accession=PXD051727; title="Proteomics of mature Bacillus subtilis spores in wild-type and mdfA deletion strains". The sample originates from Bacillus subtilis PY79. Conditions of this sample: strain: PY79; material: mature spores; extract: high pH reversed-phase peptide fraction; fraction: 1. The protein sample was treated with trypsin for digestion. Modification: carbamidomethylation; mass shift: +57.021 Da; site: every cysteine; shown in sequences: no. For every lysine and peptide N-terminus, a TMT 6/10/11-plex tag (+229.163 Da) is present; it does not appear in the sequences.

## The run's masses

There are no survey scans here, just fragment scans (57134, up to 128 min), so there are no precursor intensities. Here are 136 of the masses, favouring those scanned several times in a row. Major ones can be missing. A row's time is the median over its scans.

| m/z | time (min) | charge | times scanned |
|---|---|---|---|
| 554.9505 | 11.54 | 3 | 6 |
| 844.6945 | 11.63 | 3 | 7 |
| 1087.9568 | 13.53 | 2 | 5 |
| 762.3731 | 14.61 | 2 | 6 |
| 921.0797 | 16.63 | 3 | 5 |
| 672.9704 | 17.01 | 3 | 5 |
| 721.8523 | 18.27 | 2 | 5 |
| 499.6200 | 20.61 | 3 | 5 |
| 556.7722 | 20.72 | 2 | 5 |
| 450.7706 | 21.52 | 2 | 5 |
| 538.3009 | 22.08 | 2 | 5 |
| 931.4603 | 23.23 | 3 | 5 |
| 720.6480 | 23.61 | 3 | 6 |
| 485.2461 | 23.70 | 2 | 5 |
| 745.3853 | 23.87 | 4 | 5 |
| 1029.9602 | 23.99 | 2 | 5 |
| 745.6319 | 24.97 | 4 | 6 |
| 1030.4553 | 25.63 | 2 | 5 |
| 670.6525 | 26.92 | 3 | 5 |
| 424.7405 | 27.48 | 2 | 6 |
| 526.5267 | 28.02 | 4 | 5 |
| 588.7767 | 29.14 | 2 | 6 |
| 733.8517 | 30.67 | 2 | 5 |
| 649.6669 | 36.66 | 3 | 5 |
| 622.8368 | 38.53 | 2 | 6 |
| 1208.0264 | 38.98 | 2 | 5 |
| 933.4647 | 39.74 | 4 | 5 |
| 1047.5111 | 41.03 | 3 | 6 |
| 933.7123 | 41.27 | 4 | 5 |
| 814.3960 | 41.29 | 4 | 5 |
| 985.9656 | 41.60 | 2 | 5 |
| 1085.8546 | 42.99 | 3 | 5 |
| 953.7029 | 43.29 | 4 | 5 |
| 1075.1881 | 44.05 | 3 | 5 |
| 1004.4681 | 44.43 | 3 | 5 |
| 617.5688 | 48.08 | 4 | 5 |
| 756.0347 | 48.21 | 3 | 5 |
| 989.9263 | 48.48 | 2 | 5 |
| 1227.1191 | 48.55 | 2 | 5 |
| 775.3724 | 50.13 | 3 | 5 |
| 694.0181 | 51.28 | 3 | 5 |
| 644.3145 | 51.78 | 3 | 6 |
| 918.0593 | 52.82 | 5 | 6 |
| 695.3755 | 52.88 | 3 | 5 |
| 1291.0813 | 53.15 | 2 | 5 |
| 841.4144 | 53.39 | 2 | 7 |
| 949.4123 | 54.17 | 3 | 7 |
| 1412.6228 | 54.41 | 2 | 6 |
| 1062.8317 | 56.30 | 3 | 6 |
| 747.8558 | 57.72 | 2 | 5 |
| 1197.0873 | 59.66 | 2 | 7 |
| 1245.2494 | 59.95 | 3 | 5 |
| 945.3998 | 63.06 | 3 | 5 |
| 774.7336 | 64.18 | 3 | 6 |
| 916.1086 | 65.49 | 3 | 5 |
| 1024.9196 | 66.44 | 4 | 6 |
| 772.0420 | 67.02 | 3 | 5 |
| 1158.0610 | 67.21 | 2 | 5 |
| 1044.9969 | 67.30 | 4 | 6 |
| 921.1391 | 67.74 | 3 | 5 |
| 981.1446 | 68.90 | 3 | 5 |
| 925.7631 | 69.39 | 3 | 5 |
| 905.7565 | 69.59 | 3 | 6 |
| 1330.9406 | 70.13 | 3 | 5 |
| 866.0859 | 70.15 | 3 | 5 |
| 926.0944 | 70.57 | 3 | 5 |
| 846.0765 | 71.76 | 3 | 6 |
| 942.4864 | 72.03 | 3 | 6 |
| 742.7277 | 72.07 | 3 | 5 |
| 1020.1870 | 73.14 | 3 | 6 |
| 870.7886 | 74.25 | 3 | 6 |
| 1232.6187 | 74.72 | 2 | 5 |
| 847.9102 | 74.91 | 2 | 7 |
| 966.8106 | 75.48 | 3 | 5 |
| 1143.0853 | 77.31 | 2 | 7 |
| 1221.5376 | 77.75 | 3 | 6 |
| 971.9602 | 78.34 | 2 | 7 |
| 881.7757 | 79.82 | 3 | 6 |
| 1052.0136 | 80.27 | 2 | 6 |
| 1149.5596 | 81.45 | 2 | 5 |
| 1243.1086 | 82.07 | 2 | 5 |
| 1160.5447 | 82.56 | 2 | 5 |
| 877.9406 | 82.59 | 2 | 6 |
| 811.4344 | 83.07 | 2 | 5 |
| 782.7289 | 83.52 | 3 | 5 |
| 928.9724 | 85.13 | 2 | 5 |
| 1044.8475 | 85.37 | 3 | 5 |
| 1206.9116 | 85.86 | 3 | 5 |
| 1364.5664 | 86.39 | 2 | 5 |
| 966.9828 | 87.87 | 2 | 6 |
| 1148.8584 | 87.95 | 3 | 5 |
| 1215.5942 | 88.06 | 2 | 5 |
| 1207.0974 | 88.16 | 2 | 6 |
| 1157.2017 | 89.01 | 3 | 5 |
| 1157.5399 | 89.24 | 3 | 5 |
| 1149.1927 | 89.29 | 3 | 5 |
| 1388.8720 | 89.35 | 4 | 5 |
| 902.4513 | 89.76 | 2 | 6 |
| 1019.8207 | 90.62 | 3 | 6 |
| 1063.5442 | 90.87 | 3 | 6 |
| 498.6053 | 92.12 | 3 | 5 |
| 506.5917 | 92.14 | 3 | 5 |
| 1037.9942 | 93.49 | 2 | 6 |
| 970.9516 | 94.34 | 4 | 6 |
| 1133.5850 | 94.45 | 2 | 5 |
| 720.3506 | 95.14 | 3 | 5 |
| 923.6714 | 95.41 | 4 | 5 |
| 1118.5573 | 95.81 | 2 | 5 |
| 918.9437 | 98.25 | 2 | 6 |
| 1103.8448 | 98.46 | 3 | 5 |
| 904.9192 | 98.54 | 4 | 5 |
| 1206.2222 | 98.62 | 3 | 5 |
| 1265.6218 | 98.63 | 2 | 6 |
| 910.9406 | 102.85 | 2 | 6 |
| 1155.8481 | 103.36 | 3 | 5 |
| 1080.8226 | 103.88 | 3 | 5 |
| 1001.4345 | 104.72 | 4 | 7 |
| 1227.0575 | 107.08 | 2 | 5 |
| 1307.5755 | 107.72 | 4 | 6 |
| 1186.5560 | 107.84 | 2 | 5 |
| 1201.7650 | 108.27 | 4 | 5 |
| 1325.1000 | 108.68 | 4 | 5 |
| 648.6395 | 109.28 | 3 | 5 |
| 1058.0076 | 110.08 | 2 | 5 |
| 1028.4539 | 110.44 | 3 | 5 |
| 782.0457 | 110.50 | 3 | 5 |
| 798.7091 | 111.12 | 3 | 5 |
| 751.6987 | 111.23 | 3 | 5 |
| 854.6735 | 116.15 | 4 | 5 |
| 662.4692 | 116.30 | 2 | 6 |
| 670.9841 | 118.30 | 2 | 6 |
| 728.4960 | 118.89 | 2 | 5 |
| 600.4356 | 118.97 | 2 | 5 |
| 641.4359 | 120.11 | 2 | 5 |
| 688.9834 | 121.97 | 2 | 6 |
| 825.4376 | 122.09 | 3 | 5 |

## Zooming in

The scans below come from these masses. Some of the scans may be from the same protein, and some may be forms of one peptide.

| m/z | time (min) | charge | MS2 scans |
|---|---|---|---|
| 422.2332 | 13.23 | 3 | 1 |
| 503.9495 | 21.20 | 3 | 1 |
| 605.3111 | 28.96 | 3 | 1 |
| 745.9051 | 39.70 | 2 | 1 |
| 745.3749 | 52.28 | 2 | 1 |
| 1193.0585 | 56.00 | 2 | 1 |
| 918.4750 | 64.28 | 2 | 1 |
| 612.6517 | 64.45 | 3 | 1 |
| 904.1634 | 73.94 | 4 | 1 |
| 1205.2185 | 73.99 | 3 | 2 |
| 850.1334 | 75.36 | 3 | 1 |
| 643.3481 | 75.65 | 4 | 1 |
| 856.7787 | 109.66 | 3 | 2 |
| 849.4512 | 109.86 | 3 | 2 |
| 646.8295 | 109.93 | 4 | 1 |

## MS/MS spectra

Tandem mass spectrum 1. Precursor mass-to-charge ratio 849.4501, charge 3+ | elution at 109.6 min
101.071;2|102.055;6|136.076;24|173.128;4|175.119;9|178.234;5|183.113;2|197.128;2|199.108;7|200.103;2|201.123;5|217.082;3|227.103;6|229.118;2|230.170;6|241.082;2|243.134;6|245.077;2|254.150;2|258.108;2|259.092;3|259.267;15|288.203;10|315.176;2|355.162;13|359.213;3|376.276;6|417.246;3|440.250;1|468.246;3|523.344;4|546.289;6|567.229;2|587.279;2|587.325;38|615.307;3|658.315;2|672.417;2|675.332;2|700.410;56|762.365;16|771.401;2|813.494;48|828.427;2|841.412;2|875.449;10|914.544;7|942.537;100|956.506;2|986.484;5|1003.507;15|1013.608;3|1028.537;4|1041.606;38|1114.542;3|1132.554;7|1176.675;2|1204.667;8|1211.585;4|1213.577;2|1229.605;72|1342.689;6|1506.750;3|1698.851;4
Marked peaks:
* 175.119 = y1
* 288.203 = y2
* 417.246 = y3
* 546.289 = y4
* 675.332 = y5
* 762.365 = y6
* 875.449 = y7
* 1003.507 = y8
* 1132.554 = y9
* 1229.605 = y10
* 615.307 = y10^2
* 1342.689 = y11
* 359.213 = b1
* 587.325 = b3
* 700.410 = b4
* 813.494 = b5
* 942.537 = b6
* 1041.606 = b7
* 1204.667 = b8
* 986.484 = y8-NH3
* 1114.542 = y9-H2O
* 1211.585 = y10-H2O
* 672.417 = a4
* 914.544 = a6
* 1013.608 = a7
* 1176.675 = a8
* 173.128 = internal LS-CO
* 183.113 = internal LS-H2O
* 199.108 = internal PE-CO
* 201.123 = internal LS
* 217.082 = internal SE
* 227.103 = internal PE
* 229.118 = internal LD
* 241.082 = internal EE-H2O
* 243.134 = internal LE
* 258.108 = internal EQ
* 259.092 = internal EE
* 355.162 = internal PEQ
* 468.246 = internal LPEQ
* 101.071 = imm Q
* 102.055 = imm E
* 136.076 = imm Y
* 230.170 = intact tag
Leading candidate: ELDILEVYLPEQLSEEELR [high, 99%]

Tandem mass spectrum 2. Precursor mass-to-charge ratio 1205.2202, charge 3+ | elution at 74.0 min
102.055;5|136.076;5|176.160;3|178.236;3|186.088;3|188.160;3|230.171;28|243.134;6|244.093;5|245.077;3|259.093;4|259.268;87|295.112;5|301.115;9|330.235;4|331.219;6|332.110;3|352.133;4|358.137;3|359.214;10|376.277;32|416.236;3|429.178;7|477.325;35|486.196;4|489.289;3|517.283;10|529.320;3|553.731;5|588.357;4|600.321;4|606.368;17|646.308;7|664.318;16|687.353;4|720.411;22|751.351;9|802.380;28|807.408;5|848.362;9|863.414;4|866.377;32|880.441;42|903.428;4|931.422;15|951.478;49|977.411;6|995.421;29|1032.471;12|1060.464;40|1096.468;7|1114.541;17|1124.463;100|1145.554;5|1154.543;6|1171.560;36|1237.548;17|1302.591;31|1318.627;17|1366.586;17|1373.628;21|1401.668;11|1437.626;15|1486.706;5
Marked peaks:
* 376.277 = y1
* 477.325 = y2
* 606.368 = y3
* 720.411 = y4
* 880.441 = y5
* 951.478 = y6
* 1114.541 = y7
* 1171.560 = y8
* 1318.627 = y9
* 1032.471 = y17^2
* 359.214 = b1
* 416.236 = b2
* 517.283 = b3
* 664.318 = b4
* 751.351 = b5
* 866.377 = b6
* 995.421 = b7
* 1124.463 = b8
* 1237.548 = b9
* 1366.586 = b10
* 1437.626 = b11
* 588.357 = y3-H2O
* 863.414 = y5-NH3
* 1154.543 = y8-NH3
* 1401.668 = y10-CH4SO
* 931.422 = y14-NH3^2
* 600.321 = b4-CH4SO
* 646.308 = b4-H2O
* 687.353 = b5-CH4SO
* 802.380 = b6-CH4SO
* 848.362 = b6-H2O
* 977.411 = b7-H2O
* 1060.464 = b8-CH4SO
* 1302.591 = b10-CH4SO
* 1373.628 = b11-CH4SO
* 1486.706 = b12-CH4SO
* 331.219 = a1
* 489.289 = a3
* 1096.468 = a8
* 186.088 = internal QG
* 243.134 = internal EI
* 244.093 = internal DQ
* 245.077 = internal DE
* 259.093 = internal EE
* 295.112 = internal M[+15.9949]F
* 301.115 = internal GDQ
* 332.110 = internal SDE
* 352.133 = internal M[+15.9949]FG
* 358.137 = internal GDQG
* 102.055 = imm E
* 136.076 = imm Y
* 230.171 = intact tag
Leading candidate: EGTM[+15.9949]SDEEIEAIGAGDQGLM[+15.9949]FGYACNETK [high, 99%]

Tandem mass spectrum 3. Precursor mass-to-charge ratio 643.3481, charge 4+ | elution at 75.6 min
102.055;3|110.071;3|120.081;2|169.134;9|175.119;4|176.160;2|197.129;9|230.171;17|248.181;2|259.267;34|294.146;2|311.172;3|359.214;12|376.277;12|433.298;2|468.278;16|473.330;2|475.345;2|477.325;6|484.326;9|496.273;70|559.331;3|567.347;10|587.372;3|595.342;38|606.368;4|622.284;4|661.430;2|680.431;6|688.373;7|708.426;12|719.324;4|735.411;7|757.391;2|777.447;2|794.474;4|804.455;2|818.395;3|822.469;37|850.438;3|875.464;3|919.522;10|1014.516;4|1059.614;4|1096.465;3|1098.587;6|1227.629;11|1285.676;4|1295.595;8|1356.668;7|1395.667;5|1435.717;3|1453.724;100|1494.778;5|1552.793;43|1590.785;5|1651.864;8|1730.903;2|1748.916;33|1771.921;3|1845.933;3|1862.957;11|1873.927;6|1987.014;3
Marked peaks:
* 376.277 = y1
* 477.325 = y2
* 606.368 = y3
* 735.411 = y4
* 1098.587 = y7
* 1227.629 = y8
* 1356.668 = y9
* 1453.724 = y10
* 1552.793 = y11
* 1651.864 = y12
* 1748.916 = y13
* 1862.957 = y14
* 359.214 = b1
* 496.273 = b2
* 595.342 = b3
* 708.426 = b4
* 822.469 = b5
* 919.522 = b6
* 559.331 = b8^2
* 1435.717 = y10-H2O
* 1730.903 = y13-H2O
* 1845.933 = y14-NH3
* 804.455 = b5-H2O
* 468.278 = a2
* 567.347 = a3
* 680.431 = a4
* 794.474 = a5
* 169.134 = internal PV-CO
* 197.129 = internal PV
* 311.172 = internal NPV
* 719.324 = internal PEELID[+21.9819]
* 102.055 = imm E
* 110.071 = imm H
* 230.171 = intact tag
Leading candidate: EHVINPVVPEELIDEETK with a sodium ion in place of a proton (+21.982 Da); the site is not settled [fairly high, 90%]

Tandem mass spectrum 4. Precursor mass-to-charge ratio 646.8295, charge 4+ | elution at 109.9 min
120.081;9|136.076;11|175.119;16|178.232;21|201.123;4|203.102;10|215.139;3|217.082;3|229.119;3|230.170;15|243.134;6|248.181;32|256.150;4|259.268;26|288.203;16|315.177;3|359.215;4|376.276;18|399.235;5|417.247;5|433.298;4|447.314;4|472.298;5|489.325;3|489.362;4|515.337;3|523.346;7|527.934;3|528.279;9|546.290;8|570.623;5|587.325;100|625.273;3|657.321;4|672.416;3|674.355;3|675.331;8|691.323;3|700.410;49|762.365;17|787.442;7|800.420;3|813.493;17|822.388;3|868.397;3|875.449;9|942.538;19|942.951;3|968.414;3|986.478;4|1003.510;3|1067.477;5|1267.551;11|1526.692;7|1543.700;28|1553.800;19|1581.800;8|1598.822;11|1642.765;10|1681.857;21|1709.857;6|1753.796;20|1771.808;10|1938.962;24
Compared with scan 1, the neutral mass is about 37.96 Da heavier. The peaks in common include that scan's y1, y2, y3, y4, y5, y6, y7 and y8. Shifted by that mass: that scan's y10 to 1267.551.
Marked peaks:
* 175.119 = y1
* 288.203 = y2
* 417.247 = y3
* 546.290 = y4
* 675.331 = y5
* 762.365 = y6
* 875.449 = y7
* 1003.510 = y8
* 1267.551 = y10
* 1543.700 = y12
* 1642.765 = y13
* 1771.808 = y14
* 942.951 = y15^2
* 359.215 = b1
* 472.298 = b2
* 587.325 = b3
* 700.410 = b4
* 813.493 = b5
* 942.538 = b6
* 1581.800 = b11
* 1709.857 = b12
* 399.235 = y3-H2O
* 528.279 = y4-H2O
* 657.321 = y5-H2O
* 986.478 = y8-NH3
* 625.273 = y10-H2O^2
* 1526.692 = y12-NH3
* 1753.796 = y14-H2O
* 672.416 = a4
* 1553.800 = a11
* 1681.857 = a12
* 201.123 = internal LS
* 215.139 = internal LE-CO
* 217.082 = internal SE
* 229.119 = internal LD
* 243.134 = internal LE
* 136.076 = imm Y
* 230.170 = intact tag
Leading candidate: ELDILEVYLPEQLSEEELR, carrying a potassium ion in place of a proton (+37.956 Da) at an undetermined site [fairly high, 90%]

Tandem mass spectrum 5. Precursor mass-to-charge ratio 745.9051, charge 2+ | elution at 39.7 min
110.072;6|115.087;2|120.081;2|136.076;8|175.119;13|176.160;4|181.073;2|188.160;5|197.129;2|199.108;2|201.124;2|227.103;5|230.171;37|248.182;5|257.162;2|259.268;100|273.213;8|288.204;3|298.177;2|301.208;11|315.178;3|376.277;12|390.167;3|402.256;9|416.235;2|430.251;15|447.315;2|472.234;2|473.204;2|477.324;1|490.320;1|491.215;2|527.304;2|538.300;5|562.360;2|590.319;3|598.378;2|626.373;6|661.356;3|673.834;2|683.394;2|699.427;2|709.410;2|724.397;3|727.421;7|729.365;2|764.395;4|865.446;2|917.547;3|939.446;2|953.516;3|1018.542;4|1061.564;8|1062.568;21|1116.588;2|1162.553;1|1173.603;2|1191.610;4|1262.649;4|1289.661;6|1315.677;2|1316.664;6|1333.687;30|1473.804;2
Marked peaks:
* 175.119 = y1
* 538.300 = y4
* 764.395 = y6
* 865.446 = y7
* 1061.564 = y9
* 301.208 = b1
* 430.251 = b2
* 527.304 = b3
* 626.373 = b4
* 727.421 = b5
* 953.516 = b7
* 1116.588 = b8
* 257.162 = y2-NH3
* 709.410 = b5-H2O
* 273.213 = a1
* 402.256 = a2
* 598.378 = a4
* 699.427 = a5
* 298.177 = internal PVT
* 390.167 = internal PEY
* 491.215 = internal TPEY
* 136.076 = imm Y
* 230.171 = intact tag
Leading candidate: AEPVTPEYTVR [high, 99%]

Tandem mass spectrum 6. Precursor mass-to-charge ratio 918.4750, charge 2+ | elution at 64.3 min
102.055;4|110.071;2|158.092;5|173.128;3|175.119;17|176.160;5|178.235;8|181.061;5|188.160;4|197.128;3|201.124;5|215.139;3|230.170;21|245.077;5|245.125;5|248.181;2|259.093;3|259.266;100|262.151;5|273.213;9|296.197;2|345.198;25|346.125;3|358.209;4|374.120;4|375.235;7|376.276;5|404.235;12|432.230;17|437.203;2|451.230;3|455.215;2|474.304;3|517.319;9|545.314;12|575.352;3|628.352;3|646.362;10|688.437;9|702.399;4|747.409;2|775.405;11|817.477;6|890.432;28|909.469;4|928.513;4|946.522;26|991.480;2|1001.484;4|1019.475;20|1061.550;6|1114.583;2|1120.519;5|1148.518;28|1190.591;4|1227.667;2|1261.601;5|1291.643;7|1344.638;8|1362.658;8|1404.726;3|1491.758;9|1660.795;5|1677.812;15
Marked peaks:
* 175.119 = y1
* 262.151 = y2
* 375.235 = y3
* 474.304 = y4
* 575.352 = y5
* 688.437 = y6
* 817.477 = y7
* 946.522 = y8
* 1061.550 = y9
* 1190.591 = y10
* 1291.643 = y11
* 1404.726 = y12
* 1491.758 = y13
* 345.198 = b1
* 432.230 = b2
* 545.314 = b3
* 646.362 = b4
* 775.405 = b5
* 890.432 = b6
* 1019.475 = b7
* 1148.518 = b8
* 1261.601 = b9
* 1362.658 = b10
* 158.092 = y1-NH3
* 245.125 = y2-NH3
* 358.209 = y3-NH3
* 928.513 = y8-H2O
* 628.352 = b4-H2O
* 1344.638 = b10-H2O
* 404.235 = a2
* 517.319 = a3
* 747.409 = a5
* 991.480 = a7
* 1120.519 = a8
* 909.469 = precursor-H2O^2
* 173.128 = internal SL-CO
* 197.128 = internal LT-H2O
* 201.124 = internal SL
* 215.139 = internal LT
* 245.077 = internal ED
* 259.093 = internal EE
* 346.125 = internal TED
* 374.120 = internal EDE
* 102.055 = imm E
* 230.170 = intact tag
Leading candidate: DSLTEDEELTVLSR [high, 99%]

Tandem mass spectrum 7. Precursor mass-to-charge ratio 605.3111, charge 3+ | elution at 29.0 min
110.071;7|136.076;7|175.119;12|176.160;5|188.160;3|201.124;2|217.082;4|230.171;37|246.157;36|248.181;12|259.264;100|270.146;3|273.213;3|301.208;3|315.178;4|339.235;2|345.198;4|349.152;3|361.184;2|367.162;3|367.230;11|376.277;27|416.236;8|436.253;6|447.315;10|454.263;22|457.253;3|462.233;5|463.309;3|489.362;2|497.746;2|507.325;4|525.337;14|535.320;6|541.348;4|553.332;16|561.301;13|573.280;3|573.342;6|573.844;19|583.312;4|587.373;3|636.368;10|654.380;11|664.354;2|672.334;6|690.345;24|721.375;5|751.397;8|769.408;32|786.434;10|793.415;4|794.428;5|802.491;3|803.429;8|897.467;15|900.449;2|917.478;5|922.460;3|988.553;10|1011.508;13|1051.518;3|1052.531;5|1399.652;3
Marked peaks:
* 175.119 = y1
* 246.157 = y2
* 361.184 = y3
* 462.233 = y4
* 561.301 = y5
* 690.345 = y6
* 803.429 = y7
* 917.478 = y8
* 367.230 = b1
* 454.263 = b2
* 553.332 = b3
* 654.380 = b4
* 769.408 = b5
* 897.467 = b6
* 1011.508 = b7
* 672.334 = y6-H2O
* 900.449 = y8-NH3
* 436.253 = b2-H2O
* 535.320 = b3-H2O
* 636.368 = b4-H2O
* 751.397 = b5-H2O
* 497.746 = b7-NH3^2
* 339.235 = a1
* 525.337 = a3
* 201.124 = internal VT
* 217.082 = internal TD
* 110.071 = imm H
* 230.171 = intact tag
Leading candidate: HSVTDQNIEVTDAR [high, 99%]

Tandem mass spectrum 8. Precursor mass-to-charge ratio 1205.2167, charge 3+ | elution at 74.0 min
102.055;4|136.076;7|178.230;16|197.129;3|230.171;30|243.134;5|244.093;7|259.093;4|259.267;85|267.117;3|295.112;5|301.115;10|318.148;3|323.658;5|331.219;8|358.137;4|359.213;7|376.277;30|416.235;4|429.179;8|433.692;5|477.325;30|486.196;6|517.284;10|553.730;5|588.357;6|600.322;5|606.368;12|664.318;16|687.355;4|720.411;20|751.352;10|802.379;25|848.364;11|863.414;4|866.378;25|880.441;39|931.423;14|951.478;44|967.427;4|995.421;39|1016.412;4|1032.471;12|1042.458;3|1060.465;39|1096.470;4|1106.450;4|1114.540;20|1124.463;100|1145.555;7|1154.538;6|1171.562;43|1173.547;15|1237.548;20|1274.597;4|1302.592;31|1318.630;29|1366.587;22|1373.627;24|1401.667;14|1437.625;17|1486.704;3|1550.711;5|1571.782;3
Same precursor as scan 2 and at about the same time. Recurring here: scan 2's y3, y4, y5, y6, y7, y8, y9 and y17^2.
Marked peaks:
* 376.277 = y1
* 477.325 = y2
* 606.368 = y3
* 720.411 = y4
* 880.441 = y5
* 951.478 = y6
* 1114.540 = y7
* 1171.562 = y8
* 1318.630 = y9
* 1032.471 = y17^2
* 359.213 = b1
* 416.235 = b2
* 517.284 = b3
* 664.318 = b4
* 751.352 = b5
* 866.378 = b6
* 995.421 = b7
* 1124.463 = b8
* 1237.548 = b9
* 1366.587 = b10
* 1437.625 = b11
* 1550.711 = b12
* 588.357 = y3-H2O
* 863.414 = y5-NH3
* 1154.538 = y8-NH3
* 1401.667 = y10-CH4SO
* 1571.782 = y12-CH4SO
* 931.423 = y14-NH3^2
* 600.322 = b4-CH4SO
* 687.355 = b5-CH4SO
* 802.379 = b6-CH4SO
* 848.364 = b6-H2O
* 1060.465 = b8-CH4SO
* 1106.450 = b8-H2O
* 1173.547 = b9-CH4SO
* 1302.592 = b10-CH4SO
* 1373.627 = b11-CH4SO
* 331.219 = a1
* 967.427 = a7
* 1096.470 = a8
* 243.134 = internal EI
* 244.093 = internal DQ
* 259.093 = internal EE
* 267.117 = internal M[+15.9949]F-CO
* 295.112 = internal M[+15.9949]F
* 301.115 = internal GDQ
* 318.148 = internal GLM[+15.9949]
* 358.137 = internal GDQG
* 102.055 = imm E
* 136.076 = imm Y
* 230.171 = intact tag
Leading candidate: EGTM[+15.9949]SDEEIEAIGAGDQGLM[+15.9949]FGYACNETK [high, 99%]

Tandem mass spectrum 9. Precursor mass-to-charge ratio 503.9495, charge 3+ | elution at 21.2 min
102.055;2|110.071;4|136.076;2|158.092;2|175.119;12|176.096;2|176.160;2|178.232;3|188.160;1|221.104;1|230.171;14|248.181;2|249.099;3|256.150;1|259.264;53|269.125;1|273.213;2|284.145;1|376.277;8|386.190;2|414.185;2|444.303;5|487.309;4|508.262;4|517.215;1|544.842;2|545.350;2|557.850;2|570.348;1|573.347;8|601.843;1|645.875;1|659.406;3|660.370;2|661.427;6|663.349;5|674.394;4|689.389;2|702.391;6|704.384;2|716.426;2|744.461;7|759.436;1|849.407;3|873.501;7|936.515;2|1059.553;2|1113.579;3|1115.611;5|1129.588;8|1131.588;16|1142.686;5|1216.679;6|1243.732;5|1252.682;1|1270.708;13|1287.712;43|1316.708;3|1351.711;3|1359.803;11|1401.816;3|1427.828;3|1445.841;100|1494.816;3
Marked peaks:
* 175.119 = y1
* 661.427 = y3
* 444.303 = b2
* 573.347 = b3
* 702.391 = b4
* 158.092 = y1-NH3
* 744.461 = y4-CH4SO
* 873.501 = y5-CH4SO
* 1142.686 = b6-CH4SO
* 545.350 = a3
* 674.394 = a4
* 102.055 = imm E
* 230.171 = intact tag
Leading candidate: TLEEM[+15.9949]KER [fairly high, 90%]

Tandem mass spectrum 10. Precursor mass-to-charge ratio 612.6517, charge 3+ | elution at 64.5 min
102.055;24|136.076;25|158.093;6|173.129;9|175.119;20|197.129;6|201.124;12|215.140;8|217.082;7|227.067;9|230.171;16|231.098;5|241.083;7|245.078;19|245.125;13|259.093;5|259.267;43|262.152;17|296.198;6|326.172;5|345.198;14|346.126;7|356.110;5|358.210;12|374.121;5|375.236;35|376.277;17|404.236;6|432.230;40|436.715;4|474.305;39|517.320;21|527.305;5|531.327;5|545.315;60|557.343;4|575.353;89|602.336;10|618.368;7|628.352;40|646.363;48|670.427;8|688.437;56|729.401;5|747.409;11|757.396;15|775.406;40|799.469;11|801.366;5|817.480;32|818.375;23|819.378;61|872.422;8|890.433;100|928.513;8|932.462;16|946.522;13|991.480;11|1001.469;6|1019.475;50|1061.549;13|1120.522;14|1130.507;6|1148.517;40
Same neutral mass as scan 6, in a different charge state and at about the same time. The peaks in common include that scan's y2, y3, y4, y5, y6, y7, y8 and y9.
Marked peaks:
* 175.119 = y1
* 262.152 = y2
* 375.236 = y3
* 474.305 = y4
* 575.353 = y5
* 688.437 = y6
* 817.480 = y7
* 946.522 = y8
* 1061.549 = y9
* 345.198 = b1
* 432.230 = b2
* 545.315 = b3
* 646.363 = b4
* 775.406 = b5
* 890.433 = b6
* 1019.475 = b7
* 1148.517 = b8
* 158.093 = y1-NH3
* 245.125 = y2-NH3
* 358.210 = y3-NH3
* 557.343 = y5-H2O
* 670.427 = y6-H2O
* 799.469 = y7-H2O
* 928.513 = y8-H2O
* 527.305 = b3-H2O
* 628.352 = b4-H2O
* 757.396 = b5-H2O
* 872.422 = b6-H2O
* 1001.469 = b7-H2O
* 1130.507 = b8-H2O
* 404.236 = a2
* 517.320 = a3
* 618.368 = a4
* 747.409 = a5
* 991.480 = a7
* 1120.522 = a8
* 173.129 = internal SL-CO
* 197.129 = internal LT-H2O
* 201.124 = internal SL
* 215.140 = internal LT
* 217.082 = internal ED-CO
* 227.067 = internal ED-H2O
* 231.098 = internal TE
* 241.083 = internal EE-H2O
* 245.078 = internal ED
* 259.093 = internal EE
* 346.126 = internal TED
* 356.110 = internal EDE-H2O
* 374.121 = internal EDE
* 102.055 = imm E
* 230.171 = intact tag
Leading candidate: DSLTEDEELTVLSR [high, 99%]

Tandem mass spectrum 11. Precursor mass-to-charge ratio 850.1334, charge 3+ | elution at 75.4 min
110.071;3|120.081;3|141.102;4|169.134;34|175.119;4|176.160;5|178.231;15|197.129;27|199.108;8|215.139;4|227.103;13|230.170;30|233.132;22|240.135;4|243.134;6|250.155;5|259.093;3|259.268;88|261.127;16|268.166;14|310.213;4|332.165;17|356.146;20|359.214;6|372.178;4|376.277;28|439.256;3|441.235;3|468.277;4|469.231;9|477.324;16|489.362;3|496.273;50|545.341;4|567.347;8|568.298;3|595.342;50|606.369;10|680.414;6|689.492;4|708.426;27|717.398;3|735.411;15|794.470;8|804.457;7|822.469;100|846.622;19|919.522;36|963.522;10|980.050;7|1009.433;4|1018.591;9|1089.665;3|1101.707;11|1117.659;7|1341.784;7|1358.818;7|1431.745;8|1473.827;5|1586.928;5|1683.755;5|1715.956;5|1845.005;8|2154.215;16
Relative to scan 3, this peptide measures about 21.98 Da lighter. Recurring here: scan 3's b3, b4, b5, b6, y1, y2, y3 and y4. Moved by the same mass: scan 3's y10 to 1431.745.
Marked peaks:
* 376.277 = y1
* 477.324 = y2
* 606.369 = y3
* 735.411 = y4
* 963.522 = y6
* 1431.745 = y10
* 359.214 = b1
* 496.273 = b2
* 595.342 = b3
* 708.426 = b4
* 822.469 = b5
* 919.522 = b6
* 1018.591 = b7
* 1117.659 = b8
* 717.398 = y4-H2O
* 804.457 = b5-H2O
* 468.277 = a2
* 567.347 = a3
* 794.470 = a5
* 1089.665 = a8
* 169.134 = internal PV-CO
* 197.129 = internal PV
* 199.108 = internal PE-CO
* 215.139 = internal EL-CO
* 227.103 = internal PE
* 243.134 = internal EL
* 259.093 = internal EE
* 356.146 = internal PEE
* 372.178 = internal EEL
* 469.231 = internal PEEL
* 110.071 = imm H
* 230.170 = intact tag
Leading candidate: EHVINPVVPEELIDEETK [high, 99%]

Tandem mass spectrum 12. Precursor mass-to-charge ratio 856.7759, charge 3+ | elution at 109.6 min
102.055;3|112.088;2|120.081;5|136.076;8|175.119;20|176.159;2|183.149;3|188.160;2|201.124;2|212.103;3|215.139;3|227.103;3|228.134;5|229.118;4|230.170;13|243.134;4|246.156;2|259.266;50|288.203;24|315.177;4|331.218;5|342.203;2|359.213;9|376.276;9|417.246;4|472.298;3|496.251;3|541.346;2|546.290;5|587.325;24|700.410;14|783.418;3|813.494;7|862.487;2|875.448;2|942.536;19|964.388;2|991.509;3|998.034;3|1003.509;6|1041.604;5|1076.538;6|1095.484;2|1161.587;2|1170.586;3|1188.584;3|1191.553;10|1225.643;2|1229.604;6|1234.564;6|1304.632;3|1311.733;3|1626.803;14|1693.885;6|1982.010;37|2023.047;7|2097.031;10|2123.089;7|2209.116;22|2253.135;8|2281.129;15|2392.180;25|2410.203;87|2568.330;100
Marked peaks: no assignments
Leading candidate: unidentified

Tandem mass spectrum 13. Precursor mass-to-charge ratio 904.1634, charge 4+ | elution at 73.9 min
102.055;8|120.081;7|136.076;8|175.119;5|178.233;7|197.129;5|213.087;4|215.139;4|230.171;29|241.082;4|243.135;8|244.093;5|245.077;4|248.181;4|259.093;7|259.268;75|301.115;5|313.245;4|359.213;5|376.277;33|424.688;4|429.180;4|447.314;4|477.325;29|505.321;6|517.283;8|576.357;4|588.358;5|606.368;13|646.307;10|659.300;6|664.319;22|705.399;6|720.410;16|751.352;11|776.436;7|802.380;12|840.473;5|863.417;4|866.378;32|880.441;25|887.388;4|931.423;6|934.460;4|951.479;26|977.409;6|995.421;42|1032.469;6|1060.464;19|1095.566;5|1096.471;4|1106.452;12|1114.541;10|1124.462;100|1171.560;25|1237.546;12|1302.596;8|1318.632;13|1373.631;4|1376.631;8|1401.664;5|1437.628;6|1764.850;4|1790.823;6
The same neutral mass as scan 8, at another charge and at about the same time. Shared peaks include scan 8's y3, y4, y5, y6, y7, y8, y9 and y17^2.
Marked peaks:
* 376.277 = y1
* 477.325 = y2
* 606.368 = y3
* 720.410 = y4
* 880.441 = y5
* 951.479 = y6
* 1114.541 = y7
* 1171.560 = y8
* 1318.632 = y9
* 1032.469 = y17^2
* 359.213 = b1
* 517.283 = b3
* 664.319 = b4
* 751.352 = b5
* 866.378 = b6
* 995.421 = b7
* 1124.462 = b8
* 1237.546 = b9
* 1437.628 = b11
* 588.358 = y3-H2O
* 863.417 = y5-NH3
* 934.460 = y6-NH3
* 1401.664 = y10-CH4SO
* 931.423 = y14-NH3^2
* 646.307 = b4-H2O
* 802.380 = b6-CH4SO
* 977.409 = b7-H2O
* 1060.464 = b8-CH4SO
* 1106.452 = b8-H2O
* 1302.596 = b10-CH4SO
* 1373.631 = b11-CH4SO
* 1096.471 = a8
* 215.139 = internal EI-CO
* 241.082 = internal EE-H2O
* 243.135 = internal EI
* 244.093 = internal DQ
* 245.077 = internal DE
* 259.093 = internal EE
* 301.115 = internal GDQ
* 102.055 = imm E
* 120.081 = imm F
* 136.076 = imm Y
* 230.171 = intact tag
Leading candidate: EGTM[+15.9949]SDEEIEAIGAGDQGLM[+15.9949]FGYACNETK [high, 99%]

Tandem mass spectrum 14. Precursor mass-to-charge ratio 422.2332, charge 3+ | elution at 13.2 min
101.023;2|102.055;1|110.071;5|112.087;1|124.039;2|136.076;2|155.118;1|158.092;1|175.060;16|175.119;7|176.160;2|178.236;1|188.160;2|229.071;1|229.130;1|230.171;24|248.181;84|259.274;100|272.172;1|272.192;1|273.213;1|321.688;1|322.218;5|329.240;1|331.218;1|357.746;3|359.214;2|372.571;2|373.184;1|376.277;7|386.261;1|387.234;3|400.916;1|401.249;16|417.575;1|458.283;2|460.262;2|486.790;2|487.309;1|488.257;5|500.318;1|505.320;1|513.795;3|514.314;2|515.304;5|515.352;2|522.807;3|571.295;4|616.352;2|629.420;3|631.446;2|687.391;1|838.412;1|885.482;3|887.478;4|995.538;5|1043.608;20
Marked peaks: no assignments
Leading candidate: no confident match

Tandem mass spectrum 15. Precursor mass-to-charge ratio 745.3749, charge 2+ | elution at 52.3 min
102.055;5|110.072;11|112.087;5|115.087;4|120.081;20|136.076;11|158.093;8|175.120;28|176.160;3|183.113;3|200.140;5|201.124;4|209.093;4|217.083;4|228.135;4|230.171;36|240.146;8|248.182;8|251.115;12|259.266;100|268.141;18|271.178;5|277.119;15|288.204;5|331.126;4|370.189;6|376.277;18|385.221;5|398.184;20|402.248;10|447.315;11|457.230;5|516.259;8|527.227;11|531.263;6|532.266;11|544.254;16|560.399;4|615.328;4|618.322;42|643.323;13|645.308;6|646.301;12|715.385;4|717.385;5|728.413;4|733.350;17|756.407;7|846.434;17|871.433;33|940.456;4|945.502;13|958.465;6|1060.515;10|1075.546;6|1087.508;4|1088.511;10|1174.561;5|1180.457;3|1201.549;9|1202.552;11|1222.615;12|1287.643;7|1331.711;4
Marked peaks: no assignments
Leading candidate: no reliable match

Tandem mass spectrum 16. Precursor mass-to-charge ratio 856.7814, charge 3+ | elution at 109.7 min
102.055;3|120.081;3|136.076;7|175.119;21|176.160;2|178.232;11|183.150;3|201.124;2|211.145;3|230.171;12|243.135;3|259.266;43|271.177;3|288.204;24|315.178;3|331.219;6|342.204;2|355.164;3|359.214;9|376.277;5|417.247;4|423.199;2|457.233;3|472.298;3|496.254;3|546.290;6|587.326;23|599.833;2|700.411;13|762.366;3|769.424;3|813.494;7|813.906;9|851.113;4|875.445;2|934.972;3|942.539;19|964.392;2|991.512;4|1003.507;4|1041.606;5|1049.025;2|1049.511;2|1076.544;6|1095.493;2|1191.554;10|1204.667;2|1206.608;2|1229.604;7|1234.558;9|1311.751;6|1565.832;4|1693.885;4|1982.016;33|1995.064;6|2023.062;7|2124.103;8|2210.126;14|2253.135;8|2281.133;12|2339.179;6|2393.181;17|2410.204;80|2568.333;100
Against scan 1, the neutral mass is about 21.99 Da heavier. The peaks in common include that scan's b8, y1, y2, y3, y4, y6, y7 and y8.
Marked peaks:
* 175.119 = y1
* 288.204 = y2
* 417.247 = y3
* 546.290 = y4
* 762.366 = y6
* 875.445 = y7
* 1003.507 = y8
* 813.906 = y13^2
* 934.972 = y15^2
* 1982.016 = y16
* 991.512 = y16^2
* 1049.025 = y17^2
* 2210.126 = y18
* 359.214 = b1
* 472.298 = b2
* 587.326 = b3
* 700.411 = b4
* 813.494 = b5
* 942.539 = b6
* 1041.606 = b7
* 1204.667 = b8
* 1565.832 = b11
* 1693.885 = b12
* 2023.062 = b15
* 2281.133 = b17
* 271.177 = y2-NH3
* 1234.558 = y10-NH3
* 331.219 = a1
* 1995.064 = a15
* 2253.135 = a17
* 851.113 = precursor-NH3^3
* 2568.333 = precursor
* 183.150 = internal LP-CO
* 201.124 = internal LS
* 211.145 = internal LP
* 243.135 = internal LE
* 342.204 = internal LDI
* 102.055 = imm E
* 136.076 = imm Y
* 230.171 = intact tag
Leading candidate: ELDILEVYLPEQLSEEELR with a sodium ion in place of a proton (+21.982 Da) (unlocalised) [fairly high, 90%]

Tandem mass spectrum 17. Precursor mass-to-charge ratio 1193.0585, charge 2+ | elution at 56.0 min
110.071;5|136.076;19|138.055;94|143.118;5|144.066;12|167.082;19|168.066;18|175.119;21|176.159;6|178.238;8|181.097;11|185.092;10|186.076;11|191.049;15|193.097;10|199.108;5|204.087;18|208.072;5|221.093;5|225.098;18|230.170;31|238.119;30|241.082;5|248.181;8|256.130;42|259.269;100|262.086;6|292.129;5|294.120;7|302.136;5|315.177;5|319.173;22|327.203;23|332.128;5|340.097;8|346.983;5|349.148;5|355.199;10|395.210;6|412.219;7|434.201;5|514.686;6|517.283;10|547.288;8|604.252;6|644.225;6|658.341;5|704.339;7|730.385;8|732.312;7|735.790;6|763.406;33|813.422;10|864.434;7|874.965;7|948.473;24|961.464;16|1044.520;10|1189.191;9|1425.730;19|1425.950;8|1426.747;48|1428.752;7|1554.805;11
Marked peaks:
* 175.119 = y1
* 319.173 = y3
* 434.201 = y4
* 961.464 = y9
* 517.283 = b3
* 864.434 = b6
* 230.170 = intact tag
Leading candidate: GTEFAEGVSNSN[+0.9840]GIEIDDGSR picked at isotope +1 [medium, 75%]

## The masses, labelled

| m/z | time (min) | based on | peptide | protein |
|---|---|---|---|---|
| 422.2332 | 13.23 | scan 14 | no label | - |
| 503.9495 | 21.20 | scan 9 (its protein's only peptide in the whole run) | TLEEM[+15.9949]KER | yacO (rests on one peptide) |
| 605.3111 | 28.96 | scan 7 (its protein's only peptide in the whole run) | HSVTDQNIEVTDAR | yobO (rests on one peptide) |
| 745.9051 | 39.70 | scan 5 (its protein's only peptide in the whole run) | AEPVTPEYTVR | vmlR (rests on one peptide) |
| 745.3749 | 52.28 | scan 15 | no label | - |
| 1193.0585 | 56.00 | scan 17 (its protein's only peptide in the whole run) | GTEFAEGVSNSN[+0.9840]GIEIDDGSR picked at isotope +1 (uncertain) | yobO, if the peptide is right (rests on one peptide) |
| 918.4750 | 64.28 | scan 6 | DSLTEDEELTVLSR | yqeY |
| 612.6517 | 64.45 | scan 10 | DSLTEDEELTVLSR | yqeY |
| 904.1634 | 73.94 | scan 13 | EGTM[+15.9949]SDEEIEAIGAGDQGLM[+15.9949]FGYACNETK | metK |
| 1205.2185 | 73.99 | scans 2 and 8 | EGTM[+15.9949]SDEEIEAIGAGDQGLM[+15.9949]FGYACNETK | metK |
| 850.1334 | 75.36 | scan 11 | EHVINPVVPEELIDEETK | metK |
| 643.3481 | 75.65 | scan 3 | EHVINPVVPEELIDEETK, carrying a sodium ion in place of a proton (+21.982 Da) at an undetermined site | metK |
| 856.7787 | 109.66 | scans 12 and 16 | ELDILEVYLPEQLSEEELR with a sodium ion in place of a proton (+21.982 Da); the site is not settled | yqeY |
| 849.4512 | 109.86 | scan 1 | ELDILEVYLPEQLSEEELR | yqeY |
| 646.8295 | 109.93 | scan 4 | ELDILEVYLPEQLSEEELR plus a potassium ion in place of a proton (+37.956 Da), site not determined | yqeY |

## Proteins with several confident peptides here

- Scans 1, 4, 6, 10 and 16: 2 peptides of Uncharacterized protein YqeY (yqeY, P54464). These scans cover residues 43-56 and 83-101 of its 148 residues.
- Scans 2, 3, 8, 11 and 13: 2 peptides of S-adenosylmethionine synthase (metK, P54419). These scans cover residues 117-145 and 219-236 of its 400 residues.